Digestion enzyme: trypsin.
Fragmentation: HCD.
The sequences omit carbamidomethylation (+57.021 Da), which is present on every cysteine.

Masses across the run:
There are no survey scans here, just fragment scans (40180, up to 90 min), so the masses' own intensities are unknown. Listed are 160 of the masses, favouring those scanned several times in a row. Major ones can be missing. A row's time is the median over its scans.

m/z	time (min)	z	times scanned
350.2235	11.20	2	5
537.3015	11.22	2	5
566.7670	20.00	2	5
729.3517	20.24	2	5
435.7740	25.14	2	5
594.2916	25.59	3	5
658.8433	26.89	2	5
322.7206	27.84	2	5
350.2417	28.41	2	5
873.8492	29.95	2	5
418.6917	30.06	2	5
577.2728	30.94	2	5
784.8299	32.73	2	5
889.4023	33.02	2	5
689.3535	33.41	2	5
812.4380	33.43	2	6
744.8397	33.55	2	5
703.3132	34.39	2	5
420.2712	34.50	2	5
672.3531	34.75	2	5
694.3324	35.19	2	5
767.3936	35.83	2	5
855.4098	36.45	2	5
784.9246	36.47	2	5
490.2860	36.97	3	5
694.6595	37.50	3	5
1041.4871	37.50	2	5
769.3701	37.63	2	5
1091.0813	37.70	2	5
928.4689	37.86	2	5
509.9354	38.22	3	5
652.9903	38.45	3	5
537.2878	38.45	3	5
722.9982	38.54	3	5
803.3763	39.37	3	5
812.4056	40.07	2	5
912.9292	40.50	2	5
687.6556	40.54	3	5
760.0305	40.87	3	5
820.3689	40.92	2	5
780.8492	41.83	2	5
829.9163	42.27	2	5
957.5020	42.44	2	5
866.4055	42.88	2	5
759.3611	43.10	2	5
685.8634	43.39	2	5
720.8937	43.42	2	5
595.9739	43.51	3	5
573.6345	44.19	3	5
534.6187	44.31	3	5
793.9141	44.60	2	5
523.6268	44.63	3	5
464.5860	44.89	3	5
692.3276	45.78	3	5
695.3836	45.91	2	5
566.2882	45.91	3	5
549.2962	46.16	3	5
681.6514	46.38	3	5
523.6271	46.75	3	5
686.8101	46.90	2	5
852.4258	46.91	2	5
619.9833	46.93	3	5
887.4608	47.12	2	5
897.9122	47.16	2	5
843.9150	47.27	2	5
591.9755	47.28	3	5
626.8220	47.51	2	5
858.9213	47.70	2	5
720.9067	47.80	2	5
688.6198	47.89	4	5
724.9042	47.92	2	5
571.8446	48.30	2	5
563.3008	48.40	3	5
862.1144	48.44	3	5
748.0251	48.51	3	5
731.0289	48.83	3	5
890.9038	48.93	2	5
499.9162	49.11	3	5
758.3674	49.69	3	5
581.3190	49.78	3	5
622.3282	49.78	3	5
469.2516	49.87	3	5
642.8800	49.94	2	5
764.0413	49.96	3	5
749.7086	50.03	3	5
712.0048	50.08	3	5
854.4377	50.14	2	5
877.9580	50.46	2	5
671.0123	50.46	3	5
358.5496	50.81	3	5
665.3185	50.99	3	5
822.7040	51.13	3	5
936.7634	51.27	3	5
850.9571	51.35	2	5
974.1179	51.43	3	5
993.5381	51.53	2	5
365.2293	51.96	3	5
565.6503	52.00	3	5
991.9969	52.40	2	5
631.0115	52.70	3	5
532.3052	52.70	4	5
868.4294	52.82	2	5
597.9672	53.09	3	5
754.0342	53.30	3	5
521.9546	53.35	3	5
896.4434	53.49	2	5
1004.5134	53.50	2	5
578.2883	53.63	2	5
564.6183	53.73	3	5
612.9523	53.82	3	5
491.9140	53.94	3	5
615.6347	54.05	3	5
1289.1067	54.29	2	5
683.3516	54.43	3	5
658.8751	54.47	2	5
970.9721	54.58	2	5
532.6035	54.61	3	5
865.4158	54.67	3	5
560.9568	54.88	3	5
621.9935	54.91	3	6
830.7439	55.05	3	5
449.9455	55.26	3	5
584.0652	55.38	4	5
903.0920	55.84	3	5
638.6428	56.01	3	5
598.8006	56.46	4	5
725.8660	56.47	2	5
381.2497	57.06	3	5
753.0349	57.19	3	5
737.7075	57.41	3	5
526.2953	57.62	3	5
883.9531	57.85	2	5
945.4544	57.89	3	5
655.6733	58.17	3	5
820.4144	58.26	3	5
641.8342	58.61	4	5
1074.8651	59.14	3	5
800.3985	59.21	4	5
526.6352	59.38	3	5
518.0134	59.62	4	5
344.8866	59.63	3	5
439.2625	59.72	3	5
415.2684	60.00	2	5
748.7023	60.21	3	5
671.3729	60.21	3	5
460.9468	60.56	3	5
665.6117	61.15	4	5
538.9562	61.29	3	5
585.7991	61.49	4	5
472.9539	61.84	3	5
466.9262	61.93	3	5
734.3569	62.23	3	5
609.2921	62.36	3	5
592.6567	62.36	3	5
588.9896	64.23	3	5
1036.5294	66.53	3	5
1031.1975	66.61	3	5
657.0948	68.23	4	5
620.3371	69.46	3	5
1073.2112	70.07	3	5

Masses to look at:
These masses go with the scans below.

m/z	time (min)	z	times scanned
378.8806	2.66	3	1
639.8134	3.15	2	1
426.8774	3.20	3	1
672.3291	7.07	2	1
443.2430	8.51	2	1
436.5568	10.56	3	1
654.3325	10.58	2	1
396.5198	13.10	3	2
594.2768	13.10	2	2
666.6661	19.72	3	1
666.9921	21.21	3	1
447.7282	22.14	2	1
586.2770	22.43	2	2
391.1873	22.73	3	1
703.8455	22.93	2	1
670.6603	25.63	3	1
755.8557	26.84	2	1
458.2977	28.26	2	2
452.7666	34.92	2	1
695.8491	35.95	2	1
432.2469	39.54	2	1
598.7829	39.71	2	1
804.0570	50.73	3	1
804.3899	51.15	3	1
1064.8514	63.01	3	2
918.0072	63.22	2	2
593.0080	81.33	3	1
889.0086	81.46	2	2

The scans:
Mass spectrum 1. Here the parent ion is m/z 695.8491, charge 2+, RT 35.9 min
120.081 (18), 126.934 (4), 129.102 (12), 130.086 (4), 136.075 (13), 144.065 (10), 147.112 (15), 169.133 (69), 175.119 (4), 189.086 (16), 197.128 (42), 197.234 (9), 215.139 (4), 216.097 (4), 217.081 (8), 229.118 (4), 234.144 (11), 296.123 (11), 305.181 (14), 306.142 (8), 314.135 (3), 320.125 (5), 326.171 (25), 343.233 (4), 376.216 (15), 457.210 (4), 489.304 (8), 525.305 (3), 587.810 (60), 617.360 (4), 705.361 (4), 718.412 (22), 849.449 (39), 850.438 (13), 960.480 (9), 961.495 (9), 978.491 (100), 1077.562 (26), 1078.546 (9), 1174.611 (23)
Ion assignments:
m/z 978.491: y9+
m/z 169.133: int PV-CO
m/z 587.810: y11++
m/z 197.128: int PV
m/z 849.449: y8+
m/z 1077.562: y10+
m/z 326.171: int PVE
m/z 1174.611: y11+
m/z 718.412: y7+
m/z 189.086: a2+
m/z 376.216: y4+
m/z 147.112: y1+
m/z 305.181: y3+
m/z 129.102: y1-H2O+
m/z 234.144: y2+
m/z 296.123: b3-H2O+
m/z 960.480: y9-H2O+
m/z 489.304: y5+
m/z 217.081: b2+
m/z 617.360: y6+
m/z 457.210: int PVEM
m/z 130.086: y1-NH3+
m/z 229.118: int VE
m/z 314.135: b3+
Best match: DTPVEMTQLAASK, confident, 99%

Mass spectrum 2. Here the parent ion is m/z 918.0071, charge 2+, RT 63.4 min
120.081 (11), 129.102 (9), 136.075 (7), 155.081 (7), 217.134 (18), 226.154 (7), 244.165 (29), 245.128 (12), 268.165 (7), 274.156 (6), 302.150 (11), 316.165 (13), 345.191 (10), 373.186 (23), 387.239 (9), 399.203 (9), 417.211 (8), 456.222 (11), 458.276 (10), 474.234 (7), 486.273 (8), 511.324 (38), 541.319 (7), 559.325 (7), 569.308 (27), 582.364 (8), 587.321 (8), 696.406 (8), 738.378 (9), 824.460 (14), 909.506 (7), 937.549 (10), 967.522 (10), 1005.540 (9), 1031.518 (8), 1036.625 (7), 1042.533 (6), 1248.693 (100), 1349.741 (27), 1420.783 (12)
Ion assignments:
m/z 1248.693: y12+
m/z 511.324: y5+
m/z 244.165: y2+
m/z 569.308: b6-H2O+
m/z 1349.741: y13+
m/z 373.186: int GPFA
m/z 217.134: int PF-CO
m/z 824.460: y8+
m/z 316.165: int PFA
m/z 1420.783: y14+
m/z 245.128: int PF
m/z 120.081: imm(F)
m/z 302.150: int GPF
m/z 937.549: y9+
m/z 458.276: a5+
m/z 129.102: y1-H2O+
m/z 587.321: b6+
m/z 417.211: int PFAT
m/z 486.273: b5+
m/z 582.364: y6+
m/z 696.406: y7+
m/z 909.506: p-NH3++
m/z 155.081: int GP
m/z 226.154: y2-H2O+
m/z 268.165: b3+
m/z 1036.625: y10+
m/z 559.325: a6+
Best match: IGPFATPDVIQNAPGLPK, confident, 99%

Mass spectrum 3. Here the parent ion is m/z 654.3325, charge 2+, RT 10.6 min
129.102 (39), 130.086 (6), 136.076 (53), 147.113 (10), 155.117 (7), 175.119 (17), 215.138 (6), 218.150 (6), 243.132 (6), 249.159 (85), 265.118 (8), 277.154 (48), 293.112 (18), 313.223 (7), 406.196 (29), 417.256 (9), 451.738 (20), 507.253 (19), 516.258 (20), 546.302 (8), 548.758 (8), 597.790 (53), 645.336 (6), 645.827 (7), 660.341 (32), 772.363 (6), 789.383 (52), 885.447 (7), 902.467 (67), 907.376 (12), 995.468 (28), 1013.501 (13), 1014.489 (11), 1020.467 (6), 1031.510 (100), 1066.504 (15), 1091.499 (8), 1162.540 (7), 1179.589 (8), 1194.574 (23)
Ion assignments:
m/z 1031.510: y8+
m/z 249.159: a2+
m/z 902.467: y7+
m/z 597.790: y9++
m/z 136.076: imm(Y)
m/z 789.383: y6+
m/z 277.154: b2+
m/z 660.341: y5+
m/z 406.196: b3+
m/z 1194.574: y9+
m/z 451.738: y7++
m/z 516.258: y8++
m/z 507.253: y8-H2O++
m/z 293.112: int YE
m/z 175.119: y1+
m/z 1013.501: y8-H2O+
m/z 1014.489: y8-NH3+
m/z 417.256: y3+
m/z 265.118: int YE-CO
m/z 546.302: y4+
m/z 885.447: y7-NH3+
m/z 772.363: y6-NH3+
m/z 215.138: int EL-CO
m/z 243.132: int EL
Best match: IYELENENKR, confident, 99%
Further peaks fit a co-eluting peptide: AEREYEEIAAK (2+, m/z 654.82): y1+ 147.113, y2+ 218.150, b7+ 907.376, b8+ 1020.467, b9+ 1091.499, b10+ 1162.540

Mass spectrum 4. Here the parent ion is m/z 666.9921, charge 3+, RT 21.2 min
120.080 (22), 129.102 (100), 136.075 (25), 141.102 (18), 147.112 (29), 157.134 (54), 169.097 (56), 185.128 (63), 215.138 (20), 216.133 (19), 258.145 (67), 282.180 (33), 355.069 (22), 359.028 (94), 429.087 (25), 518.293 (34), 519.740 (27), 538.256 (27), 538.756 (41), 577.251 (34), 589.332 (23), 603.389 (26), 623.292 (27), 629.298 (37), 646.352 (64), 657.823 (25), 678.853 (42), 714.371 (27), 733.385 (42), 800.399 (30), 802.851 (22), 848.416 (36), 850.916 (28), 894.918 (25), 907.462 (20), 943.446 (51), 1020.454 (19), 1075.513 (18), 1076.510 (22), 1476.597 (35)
Ion assignments:
m/z 129.102: y1-H2O+
m/z 646.352: y8+
m/z 943.446: y20++
m/z 733.385: y9+
m/z 629.298: y20+++
m/z 848.416: y10+
m/z 1476.597: y16+
m/z 518.293: y6+
m/z 282.180: b3+
m/z 147.112: y1+
m/z 603.389: b6-NH3+
m/z 894.918: y19++
m/z 589.332: y7+
m/z 802.851: y17++
m/z 216.133: y5++
m/z 1020.454: y12+
Best match: IPAIKPDEN[Deamidated]GDDSGASAAAAK, probable, 95%

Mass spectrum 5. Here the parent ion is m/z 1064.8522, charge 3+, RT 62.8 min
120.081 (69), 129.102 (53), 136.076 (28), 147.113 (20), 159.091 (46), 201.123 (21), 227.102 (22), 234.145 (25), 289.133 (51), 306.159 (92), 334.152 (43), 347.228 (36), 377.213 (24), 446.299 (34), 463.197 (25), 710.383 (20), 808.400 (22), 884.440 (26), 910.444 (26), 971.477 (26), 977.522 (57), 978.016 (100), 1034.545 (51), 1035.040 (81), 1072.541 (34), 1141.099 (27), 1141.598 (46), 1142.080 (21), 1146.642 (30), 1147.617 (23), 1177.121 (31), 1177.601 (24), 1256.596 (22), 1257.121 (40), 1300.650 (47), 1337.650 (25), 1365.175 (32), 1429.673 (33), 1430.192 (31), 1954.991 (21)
Ion assignments:
m/z 978.016: y19++ isotope
m/z 306.159: a2+
m/z 1035.040: y20++ isotope
m/z 120.081: imm(F)
m/z 977.522: y19++
m/z 129.102: y1-H2O+
m/z 1034.545: y20++
m/z 1300.650: y25++
m/z 1141.598: y22++
m/z 159.091: imm(W)
m/z 334.152: b2+
m/z 1257.121: y24++
m/z 347.228: y3+
m/z 446.299: y4+
m/z 1429.673: y27++
m/z 1365.175: y26++
m/z 1177.121: y23++
m/z 1146.642: y12+
m/z 136.076: imm(Y)
m/z 910.444: y26+++
m/z 463.197: b3+
m/z 234.145: y2+
m/z 201.123: int LS
m/z 147.113: y1+
Best match: WFEESCAN[Deamidated]VNPYFQSGKGEGVSSAIVLSK with an M+1 precursor, possible, 40%; alternatively WFEESCANVN[Deamidated]PYFQSGKGEGVSSAIVLSK with an M+1 precursor, unlikely, 35%; alternatively WFEESCANVNPYFQ[Deamidated]SGKGEGVSSAIVLSK with an M+1 precursor, unlikely, 15%

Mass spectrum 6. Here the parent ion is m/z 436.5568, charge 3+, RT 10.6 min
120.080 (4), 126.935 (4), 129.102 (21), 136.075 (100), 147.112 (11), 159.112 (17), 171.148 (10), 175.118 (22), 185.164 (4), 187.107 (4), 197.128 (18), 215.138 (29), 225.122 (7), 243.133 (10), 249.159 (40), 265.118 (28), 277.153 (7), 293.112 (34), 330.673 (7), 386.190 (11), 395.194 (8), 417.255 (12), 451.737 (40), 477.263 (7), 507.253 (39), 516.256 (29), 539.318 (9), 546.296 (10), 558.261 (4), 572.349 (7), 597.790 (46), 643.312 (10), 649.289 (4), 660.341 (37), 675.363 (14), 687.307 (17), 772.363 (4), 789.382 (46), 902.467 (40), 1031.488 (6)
Same neutral mass as scan 3, in a different charge state and at about the same time. Shared peaks include scan 3's y3+, y4+, y5+, y6+, y7+, y7++, y8++ and y9++.
Ion assignments:
m/z 136.075: imm(Y)
m/z 789.382: y6+
m/z 597.790: y9++
m/z 249.159: a2+
m/z 902.467: y7+
m/z 451.737: y7++
m/z 507.253: y8-H2O++
m/z 660.341: y5+
m/z 293.112: int YE
m/z 516.256: y8++
m/z 215.138: int EL-CO
m/z 265.118: int YE-CO
m/z 175.118: y1+
m/z 417.255: y3+
m/z 386.190: y6-H2O++
m/z 546.296: y4+
m/z 243.133: int EL
m/z 643.312: y5-NH3+
m/z 395.194: y6++
m/z 330.673: y5++
m/z 277.153: b2+
m/z 225.122: int EL-H2O
m/z 772.363: y6-NH3+
Best match: IYELENENKR, confident, 99%

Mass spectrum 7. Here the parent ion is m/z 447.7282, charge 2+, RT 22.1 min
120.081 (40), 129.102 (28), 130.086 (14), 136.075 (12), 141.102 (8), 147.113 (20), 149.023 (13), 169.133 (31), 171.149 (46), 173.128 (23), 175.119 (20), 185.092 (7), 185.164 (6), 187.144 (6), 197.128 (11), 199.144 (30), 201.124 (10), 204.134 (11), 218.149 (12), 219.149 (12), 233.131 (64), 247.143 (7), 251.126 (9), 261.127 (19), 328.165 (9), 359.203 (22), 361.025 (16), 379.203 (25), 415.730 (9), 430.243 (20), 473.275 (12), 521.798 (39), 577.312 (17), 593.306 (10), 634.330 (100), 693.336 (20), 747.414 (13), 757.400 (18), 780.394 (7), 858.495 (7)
Ion assignments:
m/z 634.330: y6+
m/z 233.131: a2+
m/z 120.081: imm(F)
m/z 359.203: y3+
m/z 175.119: y1+
m/z 430.243: y4+
m/z 261.127: b2+
m/z 577.312: y5+
m/z 747.414: y7+
m/z 197.128: b2-CH4SO+
m/z 415.730: p-CH4SO++
Best match: M[Oxidation]LGFAPSR, confident, 99%

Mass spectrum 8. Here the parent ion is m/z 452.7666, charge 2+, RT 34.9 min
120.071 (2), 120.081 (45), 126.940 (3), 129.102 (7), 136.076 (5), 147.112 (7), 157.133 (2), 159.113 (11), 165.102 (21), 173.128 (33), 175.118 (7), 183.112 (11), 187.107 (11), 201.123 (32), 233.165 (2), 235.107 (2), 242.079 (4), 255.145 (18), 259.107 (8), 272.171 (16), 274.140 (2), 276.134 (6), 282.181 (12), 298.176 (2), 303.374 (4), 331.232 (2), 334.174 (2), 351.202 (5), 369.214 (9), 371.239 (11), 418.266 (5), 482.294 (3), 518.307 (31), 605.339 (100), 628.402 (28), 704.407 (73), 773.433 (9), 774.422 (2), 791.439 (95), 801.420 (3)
Ion assignments:
m/z 605.339: y5+
m/z 791.439: y7+
m/z 704.407: y6+
m/z 120.081: imm(F)
m/z 173.128: a2+
m/z 201.123: b2+
m/z 518.307: y4+
m/z 255.145: y2-NH3+
m/z 272.171: y2+
m/z 282.181: b3-H2O+
m/z 371.239: y3+
m/z 187.107: int SV
m/z 183.112: b2-H2O+
m/z 159.113: int SV-CO
m/z 773.433: y7-H2O+
m/z 369.214: b4-H2O+
m/z 175.118: y1+
m/z 334.174: int VSF
m/z 274.140: int SVS
m/z 235.107: int SF
Best match: ISVSFVPR, confident, 99%

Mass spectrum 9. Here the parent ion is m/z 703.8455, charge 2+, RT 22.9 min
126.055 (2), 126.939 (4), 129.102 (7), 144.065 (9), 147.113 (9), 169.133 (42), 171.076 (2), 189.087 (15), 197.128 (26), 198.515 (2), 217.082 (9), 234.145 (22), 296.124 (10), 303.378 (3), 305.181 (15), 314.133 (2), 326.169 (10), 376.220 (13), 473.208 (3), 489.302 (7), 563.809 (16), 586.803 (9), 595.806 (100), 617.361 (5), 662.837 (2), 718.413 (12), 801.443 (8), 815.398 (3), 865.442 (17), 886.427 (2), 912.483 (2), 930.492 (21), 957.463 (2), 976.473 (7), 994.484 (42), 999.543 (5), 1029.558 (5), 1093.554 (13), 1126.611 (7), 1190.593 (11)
Relative to scan 1, the neutral mass is about 15.99 Da heavier. Recurring here: scan 1's b3+, y1+, y2+, y3+, y4+, y5+, y6+ and y7+. Moved by the same mass, divided by the ion's charge: scan 1's y8+ to 865.442, y9+ to 994.484, y10+ to 1093.554, y11++ to 595.806.
Ion assignments:
m/z 595.806: y11++
m/z 994.484: y9+
m/z 169.133: int PV-CO
m/z 197.128: int PV
m/z 234.145: y2+
m/z 930.492: y9-CH4SO+
m/z 865.442: y8+
m/z 563.809: y11-CH4SO++
m/z 305.181: y3+
m/z 189.087: a2+
m/z 1093.554: y10+
m/z 376.220: y4+
m/z 718.413: y7+
m/z 326.169: int PVE
m/z 296.124: b3-H2O+
m/z 217.082: b2+
m/z 586.803: y11-H2O++
m/z 147.113: y1+
m/z 801.443: y8-CH4SO+
m/z 129.102: y1-H2O+
m/z 489.302: y5+
m/z 1126.611: y11-CH4SO+
m/z 976.473: y9-H2O+
m/z 617.361: y6+
m/z 1029.558: y10-CH4SO+
m/z 473.208: int PVEM[Oxidation]
m/z 314.133: b3+
Best match: DTPVEM[Oxidation]TQLAASK, confident, 99%

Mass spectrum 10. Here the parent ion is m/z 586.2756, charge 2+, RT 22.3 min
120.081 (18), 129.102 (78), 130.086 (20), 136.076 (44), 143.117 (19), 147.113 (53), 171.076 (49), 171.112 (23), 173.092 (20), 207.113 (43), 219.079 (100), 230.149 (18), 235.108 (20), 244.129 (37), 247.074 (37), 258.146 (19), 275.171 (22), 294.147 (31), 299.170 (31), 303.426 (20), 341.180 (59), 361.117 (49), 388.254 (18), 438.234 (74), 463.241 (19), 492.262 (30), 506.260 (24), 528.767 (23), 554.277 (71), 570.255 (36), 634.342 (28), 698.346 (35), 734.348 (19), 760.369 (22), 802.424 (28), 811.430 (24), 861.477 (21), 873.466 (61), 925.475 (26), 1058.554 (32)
Ion assignments:
m/z 219.079: a2+
m/z 129.102: y1-H2O+
m/z 554.277: p-CH4SO++
m/z 147.113: y1+
m/z 361.117: b3+
m/z 247.074: b2+
m/z 570.255: y4+
m/z 698.346: y5+
m/z 294.147: y2+
m/z 925.475: y7+
m/z 506.260: y4-CH4SO+
m/z 811.430: y6+
m/z 528.767: y8++
m/z 861.477: y7-CH4SO+
m/z 130.086: y1-NH3+
m/z 463.241: y7++
m/z 120.081: imm(F)
m/z 230.149: y2-CH4SO+
Best match: DMNLKFEM[Oxidation]K, confident, 99%

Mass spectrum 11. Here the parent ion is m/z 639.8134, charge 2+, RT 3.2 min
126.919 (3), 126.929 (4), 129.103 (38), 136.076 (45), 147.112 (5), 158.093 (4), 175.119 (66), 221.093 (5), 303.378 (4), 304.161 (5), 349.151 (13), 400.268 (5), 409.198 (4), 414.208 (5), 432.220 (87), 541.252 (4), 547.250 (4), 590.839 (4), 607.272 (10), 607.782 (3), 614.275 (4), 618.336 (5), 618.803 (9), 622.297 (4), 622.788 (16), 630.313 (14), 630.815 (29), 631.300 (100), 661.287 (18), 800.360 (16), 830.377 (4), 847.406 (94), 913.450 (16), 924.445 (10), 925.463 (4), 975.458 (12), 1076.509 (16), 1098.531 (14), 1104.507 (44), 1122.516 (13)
Ion assignments:
m/z 631.300: p-NH3++
m/z 847.406: b7+
m/z 432.220: y3+
m/z 175.119: y1+
m/z 136.076: imm(Y)
m/z 1104.507: b9+
m/z 630.815: p-H2O++
m/z 661.287: y5+
m/z 800.360: y6-NH3+
m/z 913.450: y7-NH3+
m/z 1076.509: a9+
m/z 1098.531: y9-NH3+
m/z 349.151: b3+
m/z 975.458: b8+
m/z 618.336: b5+
m/z 221.093: b2+
m/z 304.161: y2+
m/z 414.208: y3-H2O+
m/z 547.250: y4+
m/z 830.377: b7-NH3+
m/z 158.093: y1-NH3+
m/z 409.198: y6++
Best match: YGQLRNDQER, confident, 99%

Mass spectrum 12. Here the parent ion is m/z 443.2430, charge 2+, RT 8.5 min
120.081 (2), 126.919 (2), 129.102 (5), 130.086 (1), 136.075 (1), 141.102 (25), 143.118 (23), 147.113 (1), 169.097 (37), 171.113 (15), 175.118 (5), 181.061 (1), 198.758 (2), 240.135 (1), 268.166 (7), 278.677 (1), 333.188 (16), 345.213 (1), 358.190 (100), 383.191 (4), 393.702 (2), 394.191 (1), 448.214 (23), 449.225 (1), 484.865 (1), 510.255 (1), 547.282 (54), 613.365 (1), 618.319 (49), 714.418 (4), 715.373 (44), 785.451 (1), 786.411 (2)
Ion assignments:
m/z 358.190: y7++
m/z 547.282: y5+
m/z 618.319: y6+
m/z 715.373: y7+
m/z 169.097: int AP
m/z 141.102: int AP-CO
m/z 448.214: y4+
m/z 143.118: a2+
m/z 333.188: y3+
m/z 171.113: b2+
m/z 268.166: b3+
m/z 175.118: y1+
m/z 383.191: int PAVD
m/z 786.411: y8+
m/z 240.135: int APA
Best match: VAPAVDASR, confident, 99%

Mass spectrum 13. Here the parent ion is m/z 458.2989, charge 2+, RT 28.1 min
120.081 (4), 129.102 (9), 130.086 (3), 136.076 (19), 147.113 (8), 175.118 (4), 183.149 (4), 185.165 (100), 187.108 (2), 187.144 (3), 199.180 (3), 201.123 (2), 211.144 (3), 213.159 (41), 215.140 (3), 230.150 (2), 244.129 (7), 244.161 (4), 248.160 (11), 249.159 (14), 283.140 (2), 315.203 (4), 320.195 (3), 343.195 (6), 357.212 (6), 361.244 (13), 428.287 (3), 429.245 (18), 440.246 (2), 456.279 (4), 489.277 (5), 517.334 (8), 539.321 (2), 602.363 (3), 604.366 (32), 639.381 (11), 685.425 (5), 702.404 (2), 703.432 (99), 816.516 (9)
Ion assignments:
m/z 185.165: a2+
m/z 703.432: y7+
m/z 213.159: b2+
m/z 604.366: y6+
m/z 361.244: y3+
m/z 248.160: y2+
m/z 816.516: y8+
m/z 129.102: y1-H2O+
m/z 147.113: y1+
m/z 517.334: y5+
m/z 244.129: int VSG
m/z 357.212: int IVSG
m/z 343.195: int VSGV
m/z 685.425: y7-H2O+
m/z 456.279: b5+
m/z 215.140: int LT
m/z 187.144: int LT-CO
m/z 428.287: a5+
m/z 130.086: y1-NH3+
m/z 230.150: y2-H2O+
m/z 187.108: int VS
Best match: VIVSGVLTK, confident, 99%

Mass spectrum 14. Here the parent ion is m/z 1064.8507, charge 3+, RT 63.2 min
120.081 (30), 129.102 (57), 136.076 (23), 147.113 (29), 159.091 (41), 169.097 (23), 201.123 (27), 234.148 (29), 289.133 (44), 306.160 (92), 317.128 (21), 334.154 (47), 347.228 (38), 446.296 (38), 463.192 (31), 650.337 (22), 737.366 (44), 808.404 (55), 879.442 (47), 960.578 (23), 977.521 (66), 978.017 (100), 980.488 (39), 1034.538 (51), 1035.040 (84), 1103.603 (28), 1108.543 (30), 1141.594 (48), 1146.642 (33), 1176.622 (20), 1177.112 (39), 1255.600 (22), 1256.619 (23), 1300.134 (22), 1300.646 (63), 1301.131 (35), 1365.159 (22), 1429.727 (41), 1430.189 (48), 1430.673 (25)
Ion assignments:
m/z 978.017: y19++ isotope
m/z 306.160: a2+
m/z 1035.040: y20++ isotope
m/z 977.521: y19++
m/z 1300.646: y25++ isotope
m/z 129.102: y1-H2O+
m/z 1034.538: y20++
m/z 334.154: b2+
m/z 159.091: imm(W)
m/z 347.228: y3+
m/z 446.296: y4+
m/z 1146.642: y12+
m/z 463.192: b3+
m/z 120.081: imm(F)
m/z 147.113: y1+
m/z 234.148: y2+
m/z 1256.619: y24++
m/z 136.076: imm(Y)
m/z 960.578: y10+
m/z 1300.134: y25++
m/z 1176.622: y23++
Best match: WFEESCANVNPYFQSGKGEGVSSAIVLSK with an M+2 precursor, likely, 65%; alternatively WFEESCAN[Deamidated]VNPYFQSGKGEGVSSAIVLSK with an M+1 precursor, unlikely, 15%; alternatively WFEESCANVN[Deamidated]PYFQSGKGEGVSSAIVLSK with an M+1 precursor, unlikely, 5%

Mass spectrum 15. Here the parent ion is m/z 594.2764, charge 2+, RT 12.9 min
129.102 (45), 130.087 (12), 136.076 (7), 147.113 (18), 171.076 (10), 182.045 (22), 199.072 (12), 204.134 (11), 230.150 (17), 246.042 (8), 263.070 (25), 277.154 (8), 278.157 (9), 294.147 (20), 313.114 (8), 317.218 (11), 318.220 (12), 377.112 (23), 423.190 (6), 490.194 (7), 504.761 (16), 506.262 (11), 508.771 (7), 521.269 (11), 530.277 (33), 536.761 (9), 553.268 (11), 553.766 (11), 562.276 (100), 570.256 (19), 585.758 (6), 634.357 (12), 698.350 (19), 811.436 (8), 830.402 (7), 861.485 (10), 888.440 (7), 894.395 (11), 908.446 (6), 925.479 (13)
Relative to scan 10, this peptide measures about 16.00 Da heavier. The peaks in common include that scan's y1+, y2+, y4+, y5+, y6+ and y7+. Shifted by that mass, divided by the ion's charge: scan 10's b2+ to 263.070, b3+ to 377.112, y8++ to 536.761.
Ion assignments:
m/z 562.276: p-CH4SO++
m/z 129.102: y1-H2O+
m/z 263.070: b2+
m/z 377.112: b3+
m/z 294.147: y2+
m/z 570.256: y4+
m/z 698.350: y5+
m/z 147.113: y1+
m/z 230.150: y2-CH4SO+
m/z 504.761: y8-CH4SO++
m/z 925.479: y7+
m/z 199.072: b2-CH4SO+
m/z 130.087: y1-NH3+
m/z 634.357: y5-CH4SO+
m/z 894.395: b7+
m/z 506.262: y4-CH4SO+
m/z 861.485: y7-CH4SO+
m/z 536.761: y8++
m/z 811.436: y6+
m/z 313.114: b3-CH4SO+
m/z 490.194: b4+
m/z 830.402: b7-CH4SO+
m/z 908.446: y7-NH3+
m/z 585.758: p-NH3++
m/z 423.190: y3+
Best match: DM[Oxidation]NLKFEM[Oxidation]K, confident, 99%

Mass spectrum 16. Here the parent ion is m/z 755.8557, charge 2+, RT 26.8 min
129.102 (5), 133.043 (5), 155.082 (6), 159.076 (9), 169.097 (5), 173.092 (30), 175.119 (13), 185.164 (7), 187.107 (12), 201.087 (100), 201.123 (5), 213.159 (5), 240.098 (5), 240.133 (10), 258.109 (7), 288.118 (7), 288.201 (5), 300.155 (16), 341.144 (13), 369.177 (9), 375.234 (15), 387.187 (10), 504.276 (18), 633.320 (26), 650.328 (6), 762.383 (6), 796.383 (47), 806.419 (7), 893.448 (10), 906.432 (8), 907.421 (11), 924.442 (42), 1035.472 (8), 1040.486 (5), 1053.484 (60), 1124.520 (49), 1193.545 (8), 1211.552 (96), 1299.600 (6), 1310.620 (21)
Ion assignments:
m/z 201.087: b2+
m/z 1211.552: y11+
m/z 1053.484: y9+
m/z 1124.520: y10+
m/z 924.442: y8+
m/z 173.092: a2+
m/z 1310.620: y12+
m/z 300.155: b3+
m/z 187.107: int VS
m/z 907.421: y8-NH3+
m/z 387.187: b4+
m/z 159.076: int SA
m/z 369.177: b4-H2O+
m/z 1035.472: y9-H2O+
m/z 906.432: y8-H2O+
m/z 1193.545: y11-H2O+
m/z 288.118: int SAE
m/z 129.102: y1-H2O+
m/z 169.097: int VS-H2O
Best match: AEVSAENFESQATK, probable, 90%

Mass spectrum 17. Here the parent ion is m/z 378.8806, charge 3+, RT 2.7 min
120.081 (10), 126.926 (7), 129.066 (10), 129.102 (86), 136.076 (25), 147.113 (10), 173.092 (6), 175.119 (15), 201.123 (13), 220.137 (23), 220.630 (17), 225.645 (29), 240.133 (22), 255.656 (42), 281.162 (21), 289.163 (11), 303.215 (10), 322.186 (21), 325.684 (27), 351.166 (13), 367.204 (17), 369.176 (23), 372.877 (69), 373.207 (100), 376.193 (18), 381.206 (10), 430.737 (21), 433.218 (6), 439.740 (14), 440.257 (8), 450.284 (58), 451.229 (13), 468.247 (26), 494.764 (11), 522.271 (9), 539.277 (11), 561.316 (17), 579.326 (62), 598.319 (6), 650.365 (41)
Ion assignments:
m/z 373.207: p-NH3+++
m/z 129.102: y1-H2O+
m/z 372.877: p-H2O+++
m/z 579.326: y4+
m/z 450.284: y3+
m/z 650.365: y5+
m/z 225.645: y3++
m/z 325.684: y5++
m/z 468.247: b4-NH3+
m/z 369.176: b3-NH3+
m/z 240.133: b2-NH3+
m/z 430.737: y7-H2O++
m/z 281.162: y4-H2O++
m/z 561.316: y4-H2O+
m/z 439.740: y7++
m/z 494.764: b8++
m/z 147.113: y1+
m/z 303.215: y2+
m/z 120.081: imm(F)
m/z 433.218: int EFR
Best match: QKEVAEFRK, confident, 99%

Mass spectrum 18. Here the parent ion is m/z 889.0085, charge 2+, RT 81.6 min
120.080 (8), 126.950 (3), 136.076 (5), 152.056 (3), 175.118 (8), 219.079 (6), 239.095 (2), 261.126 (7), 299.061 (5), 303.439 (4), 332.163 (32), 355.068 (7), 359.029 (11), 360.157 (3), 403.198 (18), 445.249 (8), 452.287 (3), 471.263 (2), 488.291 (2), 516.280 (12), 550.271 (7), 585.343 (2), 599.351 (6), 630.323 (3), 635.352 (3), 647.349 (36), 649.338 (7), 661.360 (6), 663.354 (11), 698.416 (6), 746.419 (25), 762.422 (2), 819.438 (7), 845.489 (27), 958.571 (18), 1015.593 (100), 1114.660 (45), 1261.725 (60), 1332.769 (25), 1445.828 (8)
Ion assignments:
m/z 1015.593: y9+
m/z 1261.725: y11+
m/z 1114.660: y10+
m/z 647.349: y5+
m/z 332.163: b3+
m/z 845.489: y7+
m/z 746.419: y6+
m/z 1332.769: y12+
m/z 958.571: y8+
m/z 403.198: int AM[Oxidation]LA
m/z 516.280: b5+
m/z 663.354: b6+
m/z 1445.828: y13+
m/z 175.118: y1+
m/z 120.080: imm(F)
m/z 445.249: b4+
m/z 261.126: int M[Oxidation]L
m/z 819.438: b8+
m/z 599.351: b6-CH4SO+
m/z 219.079: int AM[Oxidation]
m/z 630.323: y5-NH3+
m/z 452.287: b5-CH4SO+
m/z 762.422: b7+
m/z 488.291: a5+
Best match: IAM[Oxidation]LAFVGLVVPEFVR, confident, 99%

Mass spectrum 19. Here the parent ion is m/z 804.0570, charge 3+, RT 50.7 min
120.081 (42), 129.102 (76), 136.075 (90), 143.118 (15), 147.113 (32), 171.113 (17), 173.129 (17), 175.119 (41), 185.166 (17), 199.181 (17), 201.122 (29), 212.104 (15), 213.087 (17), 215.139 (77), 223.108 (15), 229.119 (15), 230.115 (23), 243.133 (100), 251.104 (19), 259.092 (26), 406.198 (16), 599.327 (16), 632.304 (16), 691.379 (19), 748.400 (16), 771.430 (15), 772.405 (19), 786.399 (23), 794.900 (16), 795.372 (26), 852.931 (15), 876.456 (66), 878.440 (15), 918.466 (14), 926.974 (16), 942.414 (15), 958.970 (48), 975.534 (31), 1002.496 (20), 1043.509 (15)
Ion assignments:
m/z 243.133: b2+
m/z 136.075: imm(Y)
m/z 215.139: a2+
m/z 129.102: y1-H2O+
m/z 876.456: y9+
m/z 958.970: y18++
m/z 120.081: imm(F)
m/z 147.113: y1+
m/z 975.534: y10+
m/z 201.122: y2-NH3+
m/z 230.115: int QT
m/z 1002.496: y19++
m/z 691.379: y6+
m/z 251.104: int YS
m/z 171.113: int VA
m/z 213.087: int PD
m/z 406.198: b3+
m/z 632.304: int PDGKYA
m/z 748.400: y7+
m/z 143.118: int VA-CO
m/z 212.104: int GGP
m/z 852.931: y16++
m/z 223.108: int YS-CO
Best match: LEYSPDGKYAYM[Oxidation]VAGGPQTFAK with an M+1 precursor, probable, 90%

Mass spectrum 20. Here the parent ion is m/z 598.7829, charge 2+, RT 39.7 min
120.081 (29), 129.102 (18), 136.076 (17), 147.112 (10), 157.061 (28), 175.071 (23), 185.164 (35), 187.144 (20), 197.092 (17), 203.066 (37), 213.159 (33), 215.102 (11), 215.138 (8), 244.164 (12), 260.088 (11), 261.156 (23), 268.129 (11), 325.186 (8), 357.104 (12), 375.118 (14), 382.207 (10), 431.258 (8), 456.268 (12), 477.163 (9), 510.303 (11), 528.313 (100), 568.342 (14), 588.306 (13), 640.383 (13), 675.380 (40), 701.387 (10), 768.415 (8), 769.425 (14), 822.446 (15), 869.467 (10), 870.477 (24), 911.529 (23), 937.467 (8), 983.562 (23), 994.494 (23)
Ion assignments:
m/z 528.313: y5+
m/z 675.380: y6+
m/z 203.066: b2+
m/z 120.081: imm(F)
m/z 261.156: y2+
m/z 994.494: y9+
m/z 175.071: a2+
m/z 129.102: y1-H2O+
m/z 822.446: y7+
m/z 375.118: b4+
m/z 357.104: b4-H2O+
m/z 260.088: b3+
m/z 147.112: y1+
m/z 382.207: int PGIN
m/z 431.258: y4+
m/z 937.467: y8+
Best match: SDGDFFPGINK, confident, 99%

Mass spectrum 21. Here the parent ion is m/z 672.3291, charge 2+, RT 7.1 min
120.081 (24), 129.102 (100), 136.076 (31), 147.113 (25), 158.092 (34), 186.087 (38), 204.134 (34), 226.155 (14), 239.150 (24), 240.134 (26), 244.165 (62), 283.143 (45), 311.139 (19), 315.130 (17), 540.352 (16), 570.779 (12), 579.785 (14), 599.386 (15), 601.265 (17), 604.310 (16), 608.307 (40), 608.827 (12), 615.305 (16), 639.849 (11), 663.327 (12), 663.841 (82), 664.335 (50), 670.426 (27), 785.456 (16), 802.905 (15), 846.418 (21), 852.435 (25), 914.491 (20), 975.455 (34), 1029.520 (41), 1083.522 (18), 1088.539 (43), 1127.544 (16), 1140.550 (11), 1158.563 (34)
Ion assignments:
m/z 129.102: y1-H2O+
m/z 1029.520: y10+
m/z 186.087: b2+
m/z 158.092: a2+
m/z 204.134: y2+
m/z 1158.563: y11+
m/z 670.426: y7+
m/z 147.113: y1+
m/z 914.491: y9+
m/z 315.130: b3+
m/z 785.456: y8+
m/z 615.305: y12++
m/z 599.386: y6+
m/z 579.785: y11++
m/z 570.779: y11-H2O++
m/z 1140.550: y11-H2O+
Best match: NAEDEDAGPLKGK, confident, 99%

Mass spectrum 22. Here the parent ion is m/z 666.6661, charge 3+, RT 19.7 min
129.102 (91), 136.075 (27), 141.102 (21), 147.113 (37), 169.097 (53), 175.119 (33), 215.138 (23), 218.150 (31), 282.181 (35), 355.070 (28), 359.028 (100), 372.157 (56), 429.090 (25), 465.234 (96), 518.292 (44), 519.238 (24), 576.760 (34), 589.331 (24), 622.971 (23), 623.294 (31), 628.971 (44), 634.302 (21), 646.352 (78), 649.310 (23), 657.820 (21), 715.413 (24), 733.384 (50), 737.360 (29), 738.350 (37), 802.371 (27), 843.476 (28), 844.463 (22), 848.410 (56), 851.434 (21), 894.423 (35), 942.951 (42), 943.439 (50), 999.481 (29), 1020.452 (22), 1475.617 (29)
Relative to scan 4, this peptide measures about 0.98 Da lighter. Recurring here: that scan's b3+, y1+, y6+, y7+, y8+, y9+, y10+ and y12+. Moved by the same mass, divided by the ion's charge: scan 4's y16+ to 1475.617, y19++ to 894.423, y20++ to 942.951, y20+++ to 628.971.
Ion assignments:
m/z 129.102: y1-H2O+
m/z 646.352: y8+
m/z 848.410: y10+
m/z 733.384: y9+
m/z 628.971: y20+++
m/z 518.292: y6+
m/z 942.951: y20++
m/z 147.113: y1+
m/z 282.181: b3+
m/z 894.423: y19++
m/z 218.150: y2+
m/z 1475.617: y16+
m/z 589.331: y7+
m/z 1020.452: y12+
Best match: IPAIKPDENGDDSGASAAAAK, confident, 99%

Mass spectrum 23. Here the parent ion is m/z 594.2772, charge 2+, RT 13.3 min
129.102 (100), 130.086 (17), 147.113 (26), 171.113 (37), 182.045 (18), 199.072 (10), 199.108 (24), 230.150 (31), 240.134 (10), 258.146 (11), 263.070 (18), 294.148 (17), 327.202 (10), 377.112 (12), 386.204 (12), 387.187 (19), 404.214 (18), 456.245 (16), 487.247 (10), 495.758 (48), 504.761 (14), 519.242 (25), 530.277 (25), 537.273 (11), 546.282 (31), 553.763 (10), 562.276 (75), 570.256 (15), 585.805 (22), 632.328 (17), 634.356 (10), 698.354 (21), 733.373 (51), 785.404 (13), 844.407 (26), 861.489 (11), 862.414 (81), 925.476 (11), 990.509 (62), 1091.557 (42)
Same precursor as scan 15 and at about the same time. The peaks in common include scan 15's b2+, b3+, y1+, y2+, y4+, y5+ and y7+.
Ion assignments:
m/z 129.102: y1-H2O+
m/z 562.276: p-CH4SO++
m/z 230.150: y2-CH4SO+
m/z 147.113: y1+
m/z 698.354: y5+
m/z 263.070: b2+
m/z 294.148: y2+
m/z 130.086: y1-NH3+
m/z 570.256: y4+
m/z 377.112: b3+
m/z 925.476: y7+
m/z 199.072: b2-CH4SO+
m/z 634.356: y5-CH4SO+
Best match: DM[Oxidation]NLKFEM[Oxidation]K, probable, 90%

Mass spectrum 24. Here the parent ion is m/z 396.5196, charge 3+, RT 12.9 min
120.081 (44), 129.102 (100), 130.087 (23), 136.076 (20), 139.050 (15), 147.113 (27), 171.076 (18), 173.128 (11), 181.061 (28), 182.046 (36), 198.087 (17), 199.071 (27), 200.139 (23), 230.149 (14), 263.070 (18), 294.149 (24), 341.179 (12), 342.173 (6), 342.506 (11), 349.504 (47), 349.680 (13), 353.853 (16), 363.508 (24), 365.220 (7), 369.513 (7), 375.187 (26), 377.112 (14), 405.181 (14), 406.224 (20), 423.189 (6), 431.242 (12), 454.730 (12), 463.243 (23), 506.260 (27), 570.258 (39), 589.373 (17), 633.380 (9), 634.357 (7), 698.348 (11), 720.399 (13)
The same neutral mass as scan 15, at another charge and at about the same time. Recurring here: scan 15's b2+, b3+, y1+, y2+, y3+, y4+ and y5+.
Ion assignments:
m/z 129.102: y1-H2O+
m/z 120.081: imm(F)
m/z 570.258: y4+
m/z 506.260: y4-CH4SO+
m/z 147.113: y1+
m/z 199.071: b2-CH4SO+
m/z 375.187: p-CH4SO+++
m/z 294.149: y2+
m/z 463.243: y7++
m/z 130.087: y1-NH3+
m/z 406.224: y6++
m/z 263.070: b2+
m/z 230.149: y2-CH4SO+
m/z 405.181: y3-H2O+
m/z 377.112: b3+
m/z 349.680: y5++
m/z 454.730: y7-NH3++
m/z 431.242: y7-CH4SO++
m/z 698.348: y5+
m/z 634.357: y5-CH4SO+
m/z 423.189: y3+
Best match: DM[Oxidation]NLKFEM[Oxidation]K, confident, 99%

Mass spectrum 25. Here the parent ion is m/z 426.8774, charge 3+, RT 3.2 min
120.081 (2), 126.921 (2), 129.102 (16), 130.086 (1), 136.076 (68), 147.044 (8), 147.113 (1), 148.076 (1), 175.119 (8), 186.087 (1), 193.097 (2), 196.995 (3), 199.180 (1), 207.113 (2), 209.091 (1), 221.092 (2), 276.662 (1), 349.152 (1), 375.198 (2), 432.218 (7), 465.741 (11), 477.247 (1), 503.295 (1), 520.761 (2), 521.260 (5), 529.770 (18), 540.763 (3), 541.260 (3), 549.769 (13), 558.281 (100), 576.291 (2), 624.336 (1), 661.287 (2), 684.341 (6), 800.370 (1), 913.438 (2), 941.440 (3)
The same neutral mass as scan 11, in a different charge state and at about the same time. Recurring here: that scan's b2+, b3+, y1+, y3+ and y5+.
Ion assignments:
m/z 558.281: y9++
m/z 136.076: imm(Y)
m/z 529.770: y8++
m/z 549.769: y9-NH3++
m/z 465.741: y7++
m/z 175.119: y1+
m/z 432.218: y3+
m/z 521.260: y8-NH3++
m/z 193.097: a2+
m/z 661.287: y5+
m/z 221.092: b2+
m/z 520.761: y8-H2O++
m/z 186.087: int GQ
m/z 800.370: y6-NH3+
m/z 349.152: b3+
Best match: YGQLRNDQER, confident, 99%

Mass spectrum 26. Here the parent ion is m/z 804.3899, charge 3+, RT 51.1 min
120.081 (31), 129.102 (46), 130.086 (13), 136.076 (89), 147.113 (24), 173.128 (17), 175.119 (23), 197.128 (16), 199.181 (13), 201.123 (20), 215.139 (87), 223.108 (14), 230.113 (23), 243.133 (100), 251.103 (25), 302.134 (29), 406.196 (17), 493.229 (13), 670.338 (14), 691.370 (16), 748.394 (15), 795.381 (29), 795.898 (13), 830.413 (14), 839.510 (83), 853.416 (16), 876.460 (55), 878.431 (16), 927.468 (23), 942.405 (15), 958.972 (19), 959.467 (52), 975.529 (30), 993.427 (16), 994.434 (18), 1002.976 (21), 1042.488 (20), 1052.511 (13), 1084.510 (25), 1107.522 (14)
Ion assignments:
m/z 243.133: b2+
m/z 136.076: imm(Y)
m/z 215.139: a2+
m/z 876.460: y9+
m/z 959.467: y18++ isotope
m/z 129.102: y1-H2O+
m/z 120.081: imm(F)
m/z 975.529: y10+
m/z 251.103: int YS
m/z 147.113: y1+
m/z 230.113: int QT
m/z 201.123: y2-NH3+
m/z 958.972: y18++
m/z 406.196: b3+
m/z 691.370: y6+
m/z 748.394: y7+
m/z 223.108: int YS-CO
m/z 493.229: b4+
m/z 130.086: y1-NH3+
Best match: LEYSPDGKYAYM[Oxidation]VAGGPQTFAK with an M+2 precursor, probable, 90%

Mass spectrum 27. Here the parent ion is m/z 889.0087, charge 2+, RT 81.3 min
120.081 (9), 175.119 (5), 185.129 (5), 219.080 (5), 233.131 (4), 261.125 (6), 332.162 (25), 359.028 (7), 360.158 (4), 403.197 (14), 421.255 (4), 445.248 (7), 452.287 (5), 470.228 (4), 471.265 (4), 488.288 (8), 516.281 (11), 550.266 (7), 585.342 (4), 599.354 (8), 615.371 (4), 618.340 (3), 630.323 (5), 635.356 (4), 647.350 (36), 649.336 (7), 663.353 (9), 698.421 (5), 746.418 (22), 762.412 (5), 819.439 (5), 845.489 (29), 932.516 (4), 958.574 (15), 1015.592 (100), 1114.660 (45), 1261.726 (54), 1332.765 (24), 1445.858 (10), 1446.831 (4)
Same precursor as scan 18 and at about the same time. Shared peaks include scan 18's y6+, y7+, y8+, y9+, y10+, y11+, y12+ and y13+.
Ion assignments:
m/z 1015.592: y9+
m/z 1261.726: y11+
m/z 1114.660: y10+
m/z 647.350: y5+
m/z 845.489: y7+
m/z 332.162: b3+
m/z 1332.765: y12+
m/z 746.418: y6+
m/z 958.574: y8+
m/z 403.197: int AM[Oxidation]LA
m/z 516.281: b5+
m/z 1445.858: y13+
m/z 663.353: b6+
m/z 120.081: imm(F)
m/z 599.354: b6-CH4SO+
m/z 488.288: a5+
m/z 445.248: b4+
m/z 261.125: int M[Oxidation]L
m/z 452.287: b5-CH4SO+
m/z 175.119: y1+
m/z 819.439: b8+
m/z 219.080: int AM[Oxidation]
m/z 630.323: y5-NH3+
m/z 698.421: b7-CH4SO+
m/z 185.129: b2+
m/z 762.412: b7+
m/z 421.255: y3+
m/z 635.356: a6+
m/z 932.516: b9+
m/z 233.131: int M[Oxidation]L-CO
Best match: IAM[Oxidation]LAFVGLVVPEFVR, confident, 99%

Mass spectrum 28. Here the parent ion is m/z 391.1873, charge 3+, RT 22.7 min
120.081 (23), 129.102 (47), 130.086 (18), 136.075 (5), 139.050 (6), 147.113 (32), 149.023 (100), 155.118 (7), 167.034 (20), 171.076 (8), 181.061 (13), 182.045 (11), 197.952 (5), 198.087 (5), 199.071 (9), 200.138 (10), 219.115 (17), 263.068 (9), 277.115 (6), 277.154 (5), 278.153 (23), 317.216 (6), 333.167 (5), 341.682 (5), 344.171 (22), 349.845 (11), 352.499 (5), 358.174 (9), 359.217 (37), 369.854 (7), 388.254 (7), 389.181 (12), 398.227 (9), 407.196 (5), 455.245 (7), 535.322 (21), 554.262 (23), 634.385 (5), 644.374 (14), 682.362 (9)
Relative to scan 24, the neutral mass is about 16.00 Da lighter. The peaks in common include scan 24's b2+ and y1+. Moved by the same mass, divided by the ion's charge: that scan's y2+ to 278.153, y3+ to 407.196, y4+ to 554.262, y5+ to 682.362, y5++ to 341.682.
Ion assignments:
m/z 129.102: y1-H2O+
m/z 147.113: y1+
m/z 554.262: y4+
m/z 120.081: imm(F)
m/z 278.153: y2+
m/z 130.086: y1-NH3+
m/z 389.181: y3-H2O+
m/z 199.071: b2-CH4SO+
m/z 682.362: y5+
m/z 398.227: y6++
m/z 263.068: b2+
m/z 455.245: y7++
m/z 369.854: p-CH4SO+++
m/z 333.167: y5-NH3++
m/z 341.682: y5++
m/z 407.196: y3+
Best match: DM[Oxidation]NLKFEMK, confident, 99%

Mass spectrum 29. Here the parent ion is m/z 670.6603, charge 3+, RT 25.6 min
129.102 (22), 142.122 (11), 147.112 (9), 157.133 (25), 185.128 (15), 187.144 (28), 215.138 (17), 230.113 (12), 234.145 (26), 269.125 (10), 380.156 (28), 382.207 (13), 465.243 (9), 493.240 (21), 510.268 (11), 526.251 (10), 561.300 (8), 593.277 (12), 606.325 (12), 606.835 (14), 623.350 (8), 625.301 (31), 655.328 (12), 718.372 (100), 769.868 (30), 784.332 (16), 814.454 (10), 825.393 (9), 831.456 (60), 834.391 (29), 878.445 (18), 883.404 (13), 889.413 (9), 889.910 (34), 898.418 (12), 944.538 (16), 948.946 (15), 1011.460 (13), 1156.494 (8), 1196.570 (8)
Ion assignments:
m/z 889.910: y16-NH3++
m/z 769.868: y14++
m/z 834.391: y15++
m/z 187.144: a2+
m/z 234.145: y2+
m/z 129.102: y1-H2O+
m/z 215.138: b2+
m/z 784.332: y6+
m/z 948.946: y17++
m/z 1011.460: y8+
m/z 883.404: y7+
m/z 655.328: y11++
m/z 898.418: y16++
m/z 526.251: y4+
m/z 825.393: y15-H2O++
m/z 147.112: y1+
m/z 889.413: y16-H2O++
m/z 1196.570: y10+
Best match: LTQEGGDLGKQVEEYESK, confident, 99%
Further peaks fit a co-eluting peptide: AGPGNIIPSSTGAAK (2+, m/z 670.86): b6+ 510.268, b7+ 623.350, y8+ 718.372, y9+ 831.456, y10+ 944.538

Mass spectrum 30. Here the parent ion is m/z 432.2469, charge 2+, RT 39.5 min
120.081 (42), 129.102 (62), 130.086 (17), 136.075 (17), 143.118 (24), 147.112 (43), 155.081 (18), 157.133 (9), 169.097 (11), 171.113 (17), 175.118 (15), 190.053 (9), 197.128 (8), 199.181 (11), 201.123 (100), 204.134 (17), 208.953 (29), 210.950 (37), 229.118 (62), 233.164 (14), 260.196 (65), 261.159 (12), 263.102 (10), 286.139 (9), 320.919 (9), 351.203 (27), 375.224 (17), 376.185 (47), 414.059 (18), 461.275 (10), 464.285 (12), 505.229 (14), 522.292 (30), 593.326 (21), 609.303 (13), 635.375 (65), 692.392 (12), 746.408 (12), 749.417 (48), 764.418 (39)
Ion assignments:
m/z 201.123: a2+
m/z 260.196: y2+
m/z 635.375: y5+
m/z 129.102: y1-H2O+
m/z 229.118: b2+
m/z 376.185: int IFD
m/z 147.112: y1+
m/z 120.081: imm(F)
m/z 764.418: y6+
m/z 522.292: y4+
m/z 375.224: y3+
m/z 130.086: y1-NH3+
m/z 233.164: int IF-CO
m/z 505.229: int EIFD
m/z 261.159: int IF
m/z 746.408: y6-H2O+
m/z 263.102: int FD
Best match: VEIFDIK, confident, 98%

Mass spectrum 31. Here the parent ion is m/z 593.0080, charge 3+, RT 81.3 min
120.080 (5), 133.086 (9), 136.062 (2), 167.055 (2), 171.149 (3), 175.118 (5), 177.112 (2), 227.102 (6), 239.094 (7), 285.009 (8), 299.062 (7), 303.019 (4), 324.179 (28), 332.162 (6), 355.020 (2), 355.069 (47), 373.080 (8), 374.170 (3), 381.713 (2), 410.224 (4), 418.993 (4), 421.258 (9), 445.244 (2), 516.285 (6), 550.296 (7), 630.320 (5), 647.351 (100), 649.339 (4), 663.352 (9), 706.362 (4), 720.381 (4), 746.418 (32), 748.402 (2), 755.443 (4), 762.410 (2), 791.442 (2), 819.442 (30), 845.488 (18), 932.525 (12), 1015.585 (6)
Same neutral mass as scan 18, in a different charge state and at about the same time. Shared peaks include that scan's b5+, b6+, b8+, y1+, y5+, y6+, y7+ and y9+.
Ion assignments:
m/z 647.351: y5+
m/z 746.418: y6+
m/z 819.442: b8+
m/z 324.179: y5++
m/z 845.488: y7+
m/z 932.525: b9+
m/z 421.258: y3+
m/z 663.352: b6+
m/z 550.296: y4+
m/z 332.162: b3+
m/z 1015.585: y9+
m/z 516.285: b5+
m/z 227.102: int PE
m/z 175.118: y1+
m/z 120.080: imm(F)
m/z 630.320: y5-NH3+
m/z 755.443: b8-CH4SO+
m/z 374.170: int PEF
m/z 445.244: b4+
m/z 791.442: a8+
Best match: IAM[Oxidation]LAFVGLVVPEFVR, confident, 99%

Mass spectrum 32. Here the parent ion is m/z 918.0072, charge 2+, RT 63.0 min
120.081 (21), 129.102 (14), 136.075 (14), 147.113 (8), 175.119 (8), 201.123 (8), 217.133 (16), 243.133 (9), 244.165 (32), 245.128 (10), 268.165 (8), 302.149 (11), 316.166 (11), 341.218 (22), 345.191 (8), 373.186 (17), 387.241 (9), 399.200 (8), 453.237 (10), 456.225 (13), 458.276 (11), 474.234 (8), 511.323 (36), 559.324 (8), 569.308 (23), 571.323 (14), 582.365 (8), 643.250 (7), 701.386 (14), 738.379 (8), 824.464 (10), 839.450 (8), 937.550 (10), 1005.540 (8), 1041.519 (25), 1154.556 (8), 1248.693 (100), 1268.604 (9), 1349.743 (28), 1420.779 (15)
Same precursor as scan 2 and at about the same time. Recurring here: scan 2's y2+, y5+, y6+, y8+, y9+, y12+, y13+ and y14+.
Ion assignments:
m/z 1248.693: y12+
m/z 511.323: y5+
m/z 244.165: y2+
m/z 1349.743: y13+
m/z 569.308: b6-H2O+
m/z 341.218: int VIQ
m/z 120.081: imm(F)
m/z 373.186: int GPFA
m/z 217.133: int PF-CO
m/z 1420.779: y14+
m/z 129.102: y1-H2O+
m/z 302.149: int GPF
m/z 316.166: int PFA
m/z 937.550: y9+
m/z 824.464: y8+
m/z 245.128: int PF
m/z 147.113: y1+
m/z 582.365: y6+
m/z 268.165: b3+
Best match: IGPFATPDVIQNAPGLPK, confident, 99%

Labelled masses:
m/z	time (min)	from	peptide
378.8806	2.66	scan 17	QKEVAEFRK
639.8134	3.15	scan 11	YGQLRNDQER
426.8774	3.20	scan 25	YGQLRNDQER
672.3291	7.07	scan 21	NAEDEDAGPLKGK
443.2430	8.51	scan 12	VAPAVDASR
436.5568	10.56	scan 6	IYELENENKR
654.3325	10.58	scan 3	IYELENENKR
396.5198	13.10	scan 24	DM[Oxidation]NLKFEM[Oxidation]K
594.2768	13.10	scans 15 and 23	DM[Oxidation]NLKFEM[Oxidation]K
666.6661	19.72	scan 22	IPAIKPDENGDDSGASAAAAK
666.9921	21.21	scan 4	IPAIKPDEN[Deamidated]GDDSGASAAAAK
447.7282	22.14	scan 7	M[Oxidation]LGFAPSR
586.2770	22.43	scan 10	DMNLKFEM[Oxidation]K
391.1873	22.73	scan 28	DM[Oxidation]NLKFEMK
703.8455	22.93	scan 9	DTPVEM[Oxidation]TQLAASK
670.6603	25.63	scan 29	LTQEGGDLGKQVEEYESK
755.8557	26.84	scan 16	AEVSAENFESQATK
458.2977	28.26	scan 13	VIVSGVLTK
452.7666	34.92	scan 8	ISVSFVPR
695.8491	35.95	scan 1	DTPVEMTQLAASK
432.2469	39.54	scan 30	VEIFDIK
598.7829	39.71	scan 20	SDGDFFPGINK
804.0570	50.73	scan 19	LEYSPDGKYAYM[Oxidation]VAGGPQTFAK with an M+1 precursor
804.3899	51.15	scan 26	LEYSPDGKYAYM[Oxidation]VAGGPQTFAK with an M+2 precursor
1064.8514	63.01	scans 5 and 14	WFEESCANVNPYFQSGKGEGVSSAIVLSK with an M+2 precursor (uncertain)
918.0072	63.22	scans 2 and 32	IGPFATPDVIQNAPGLPK
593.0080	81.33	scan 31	IAM[Oxidation]LAFVGLVVPEFVR
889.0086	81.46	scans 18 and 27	IAM[Oxidation]LAFVGLVVPEFVR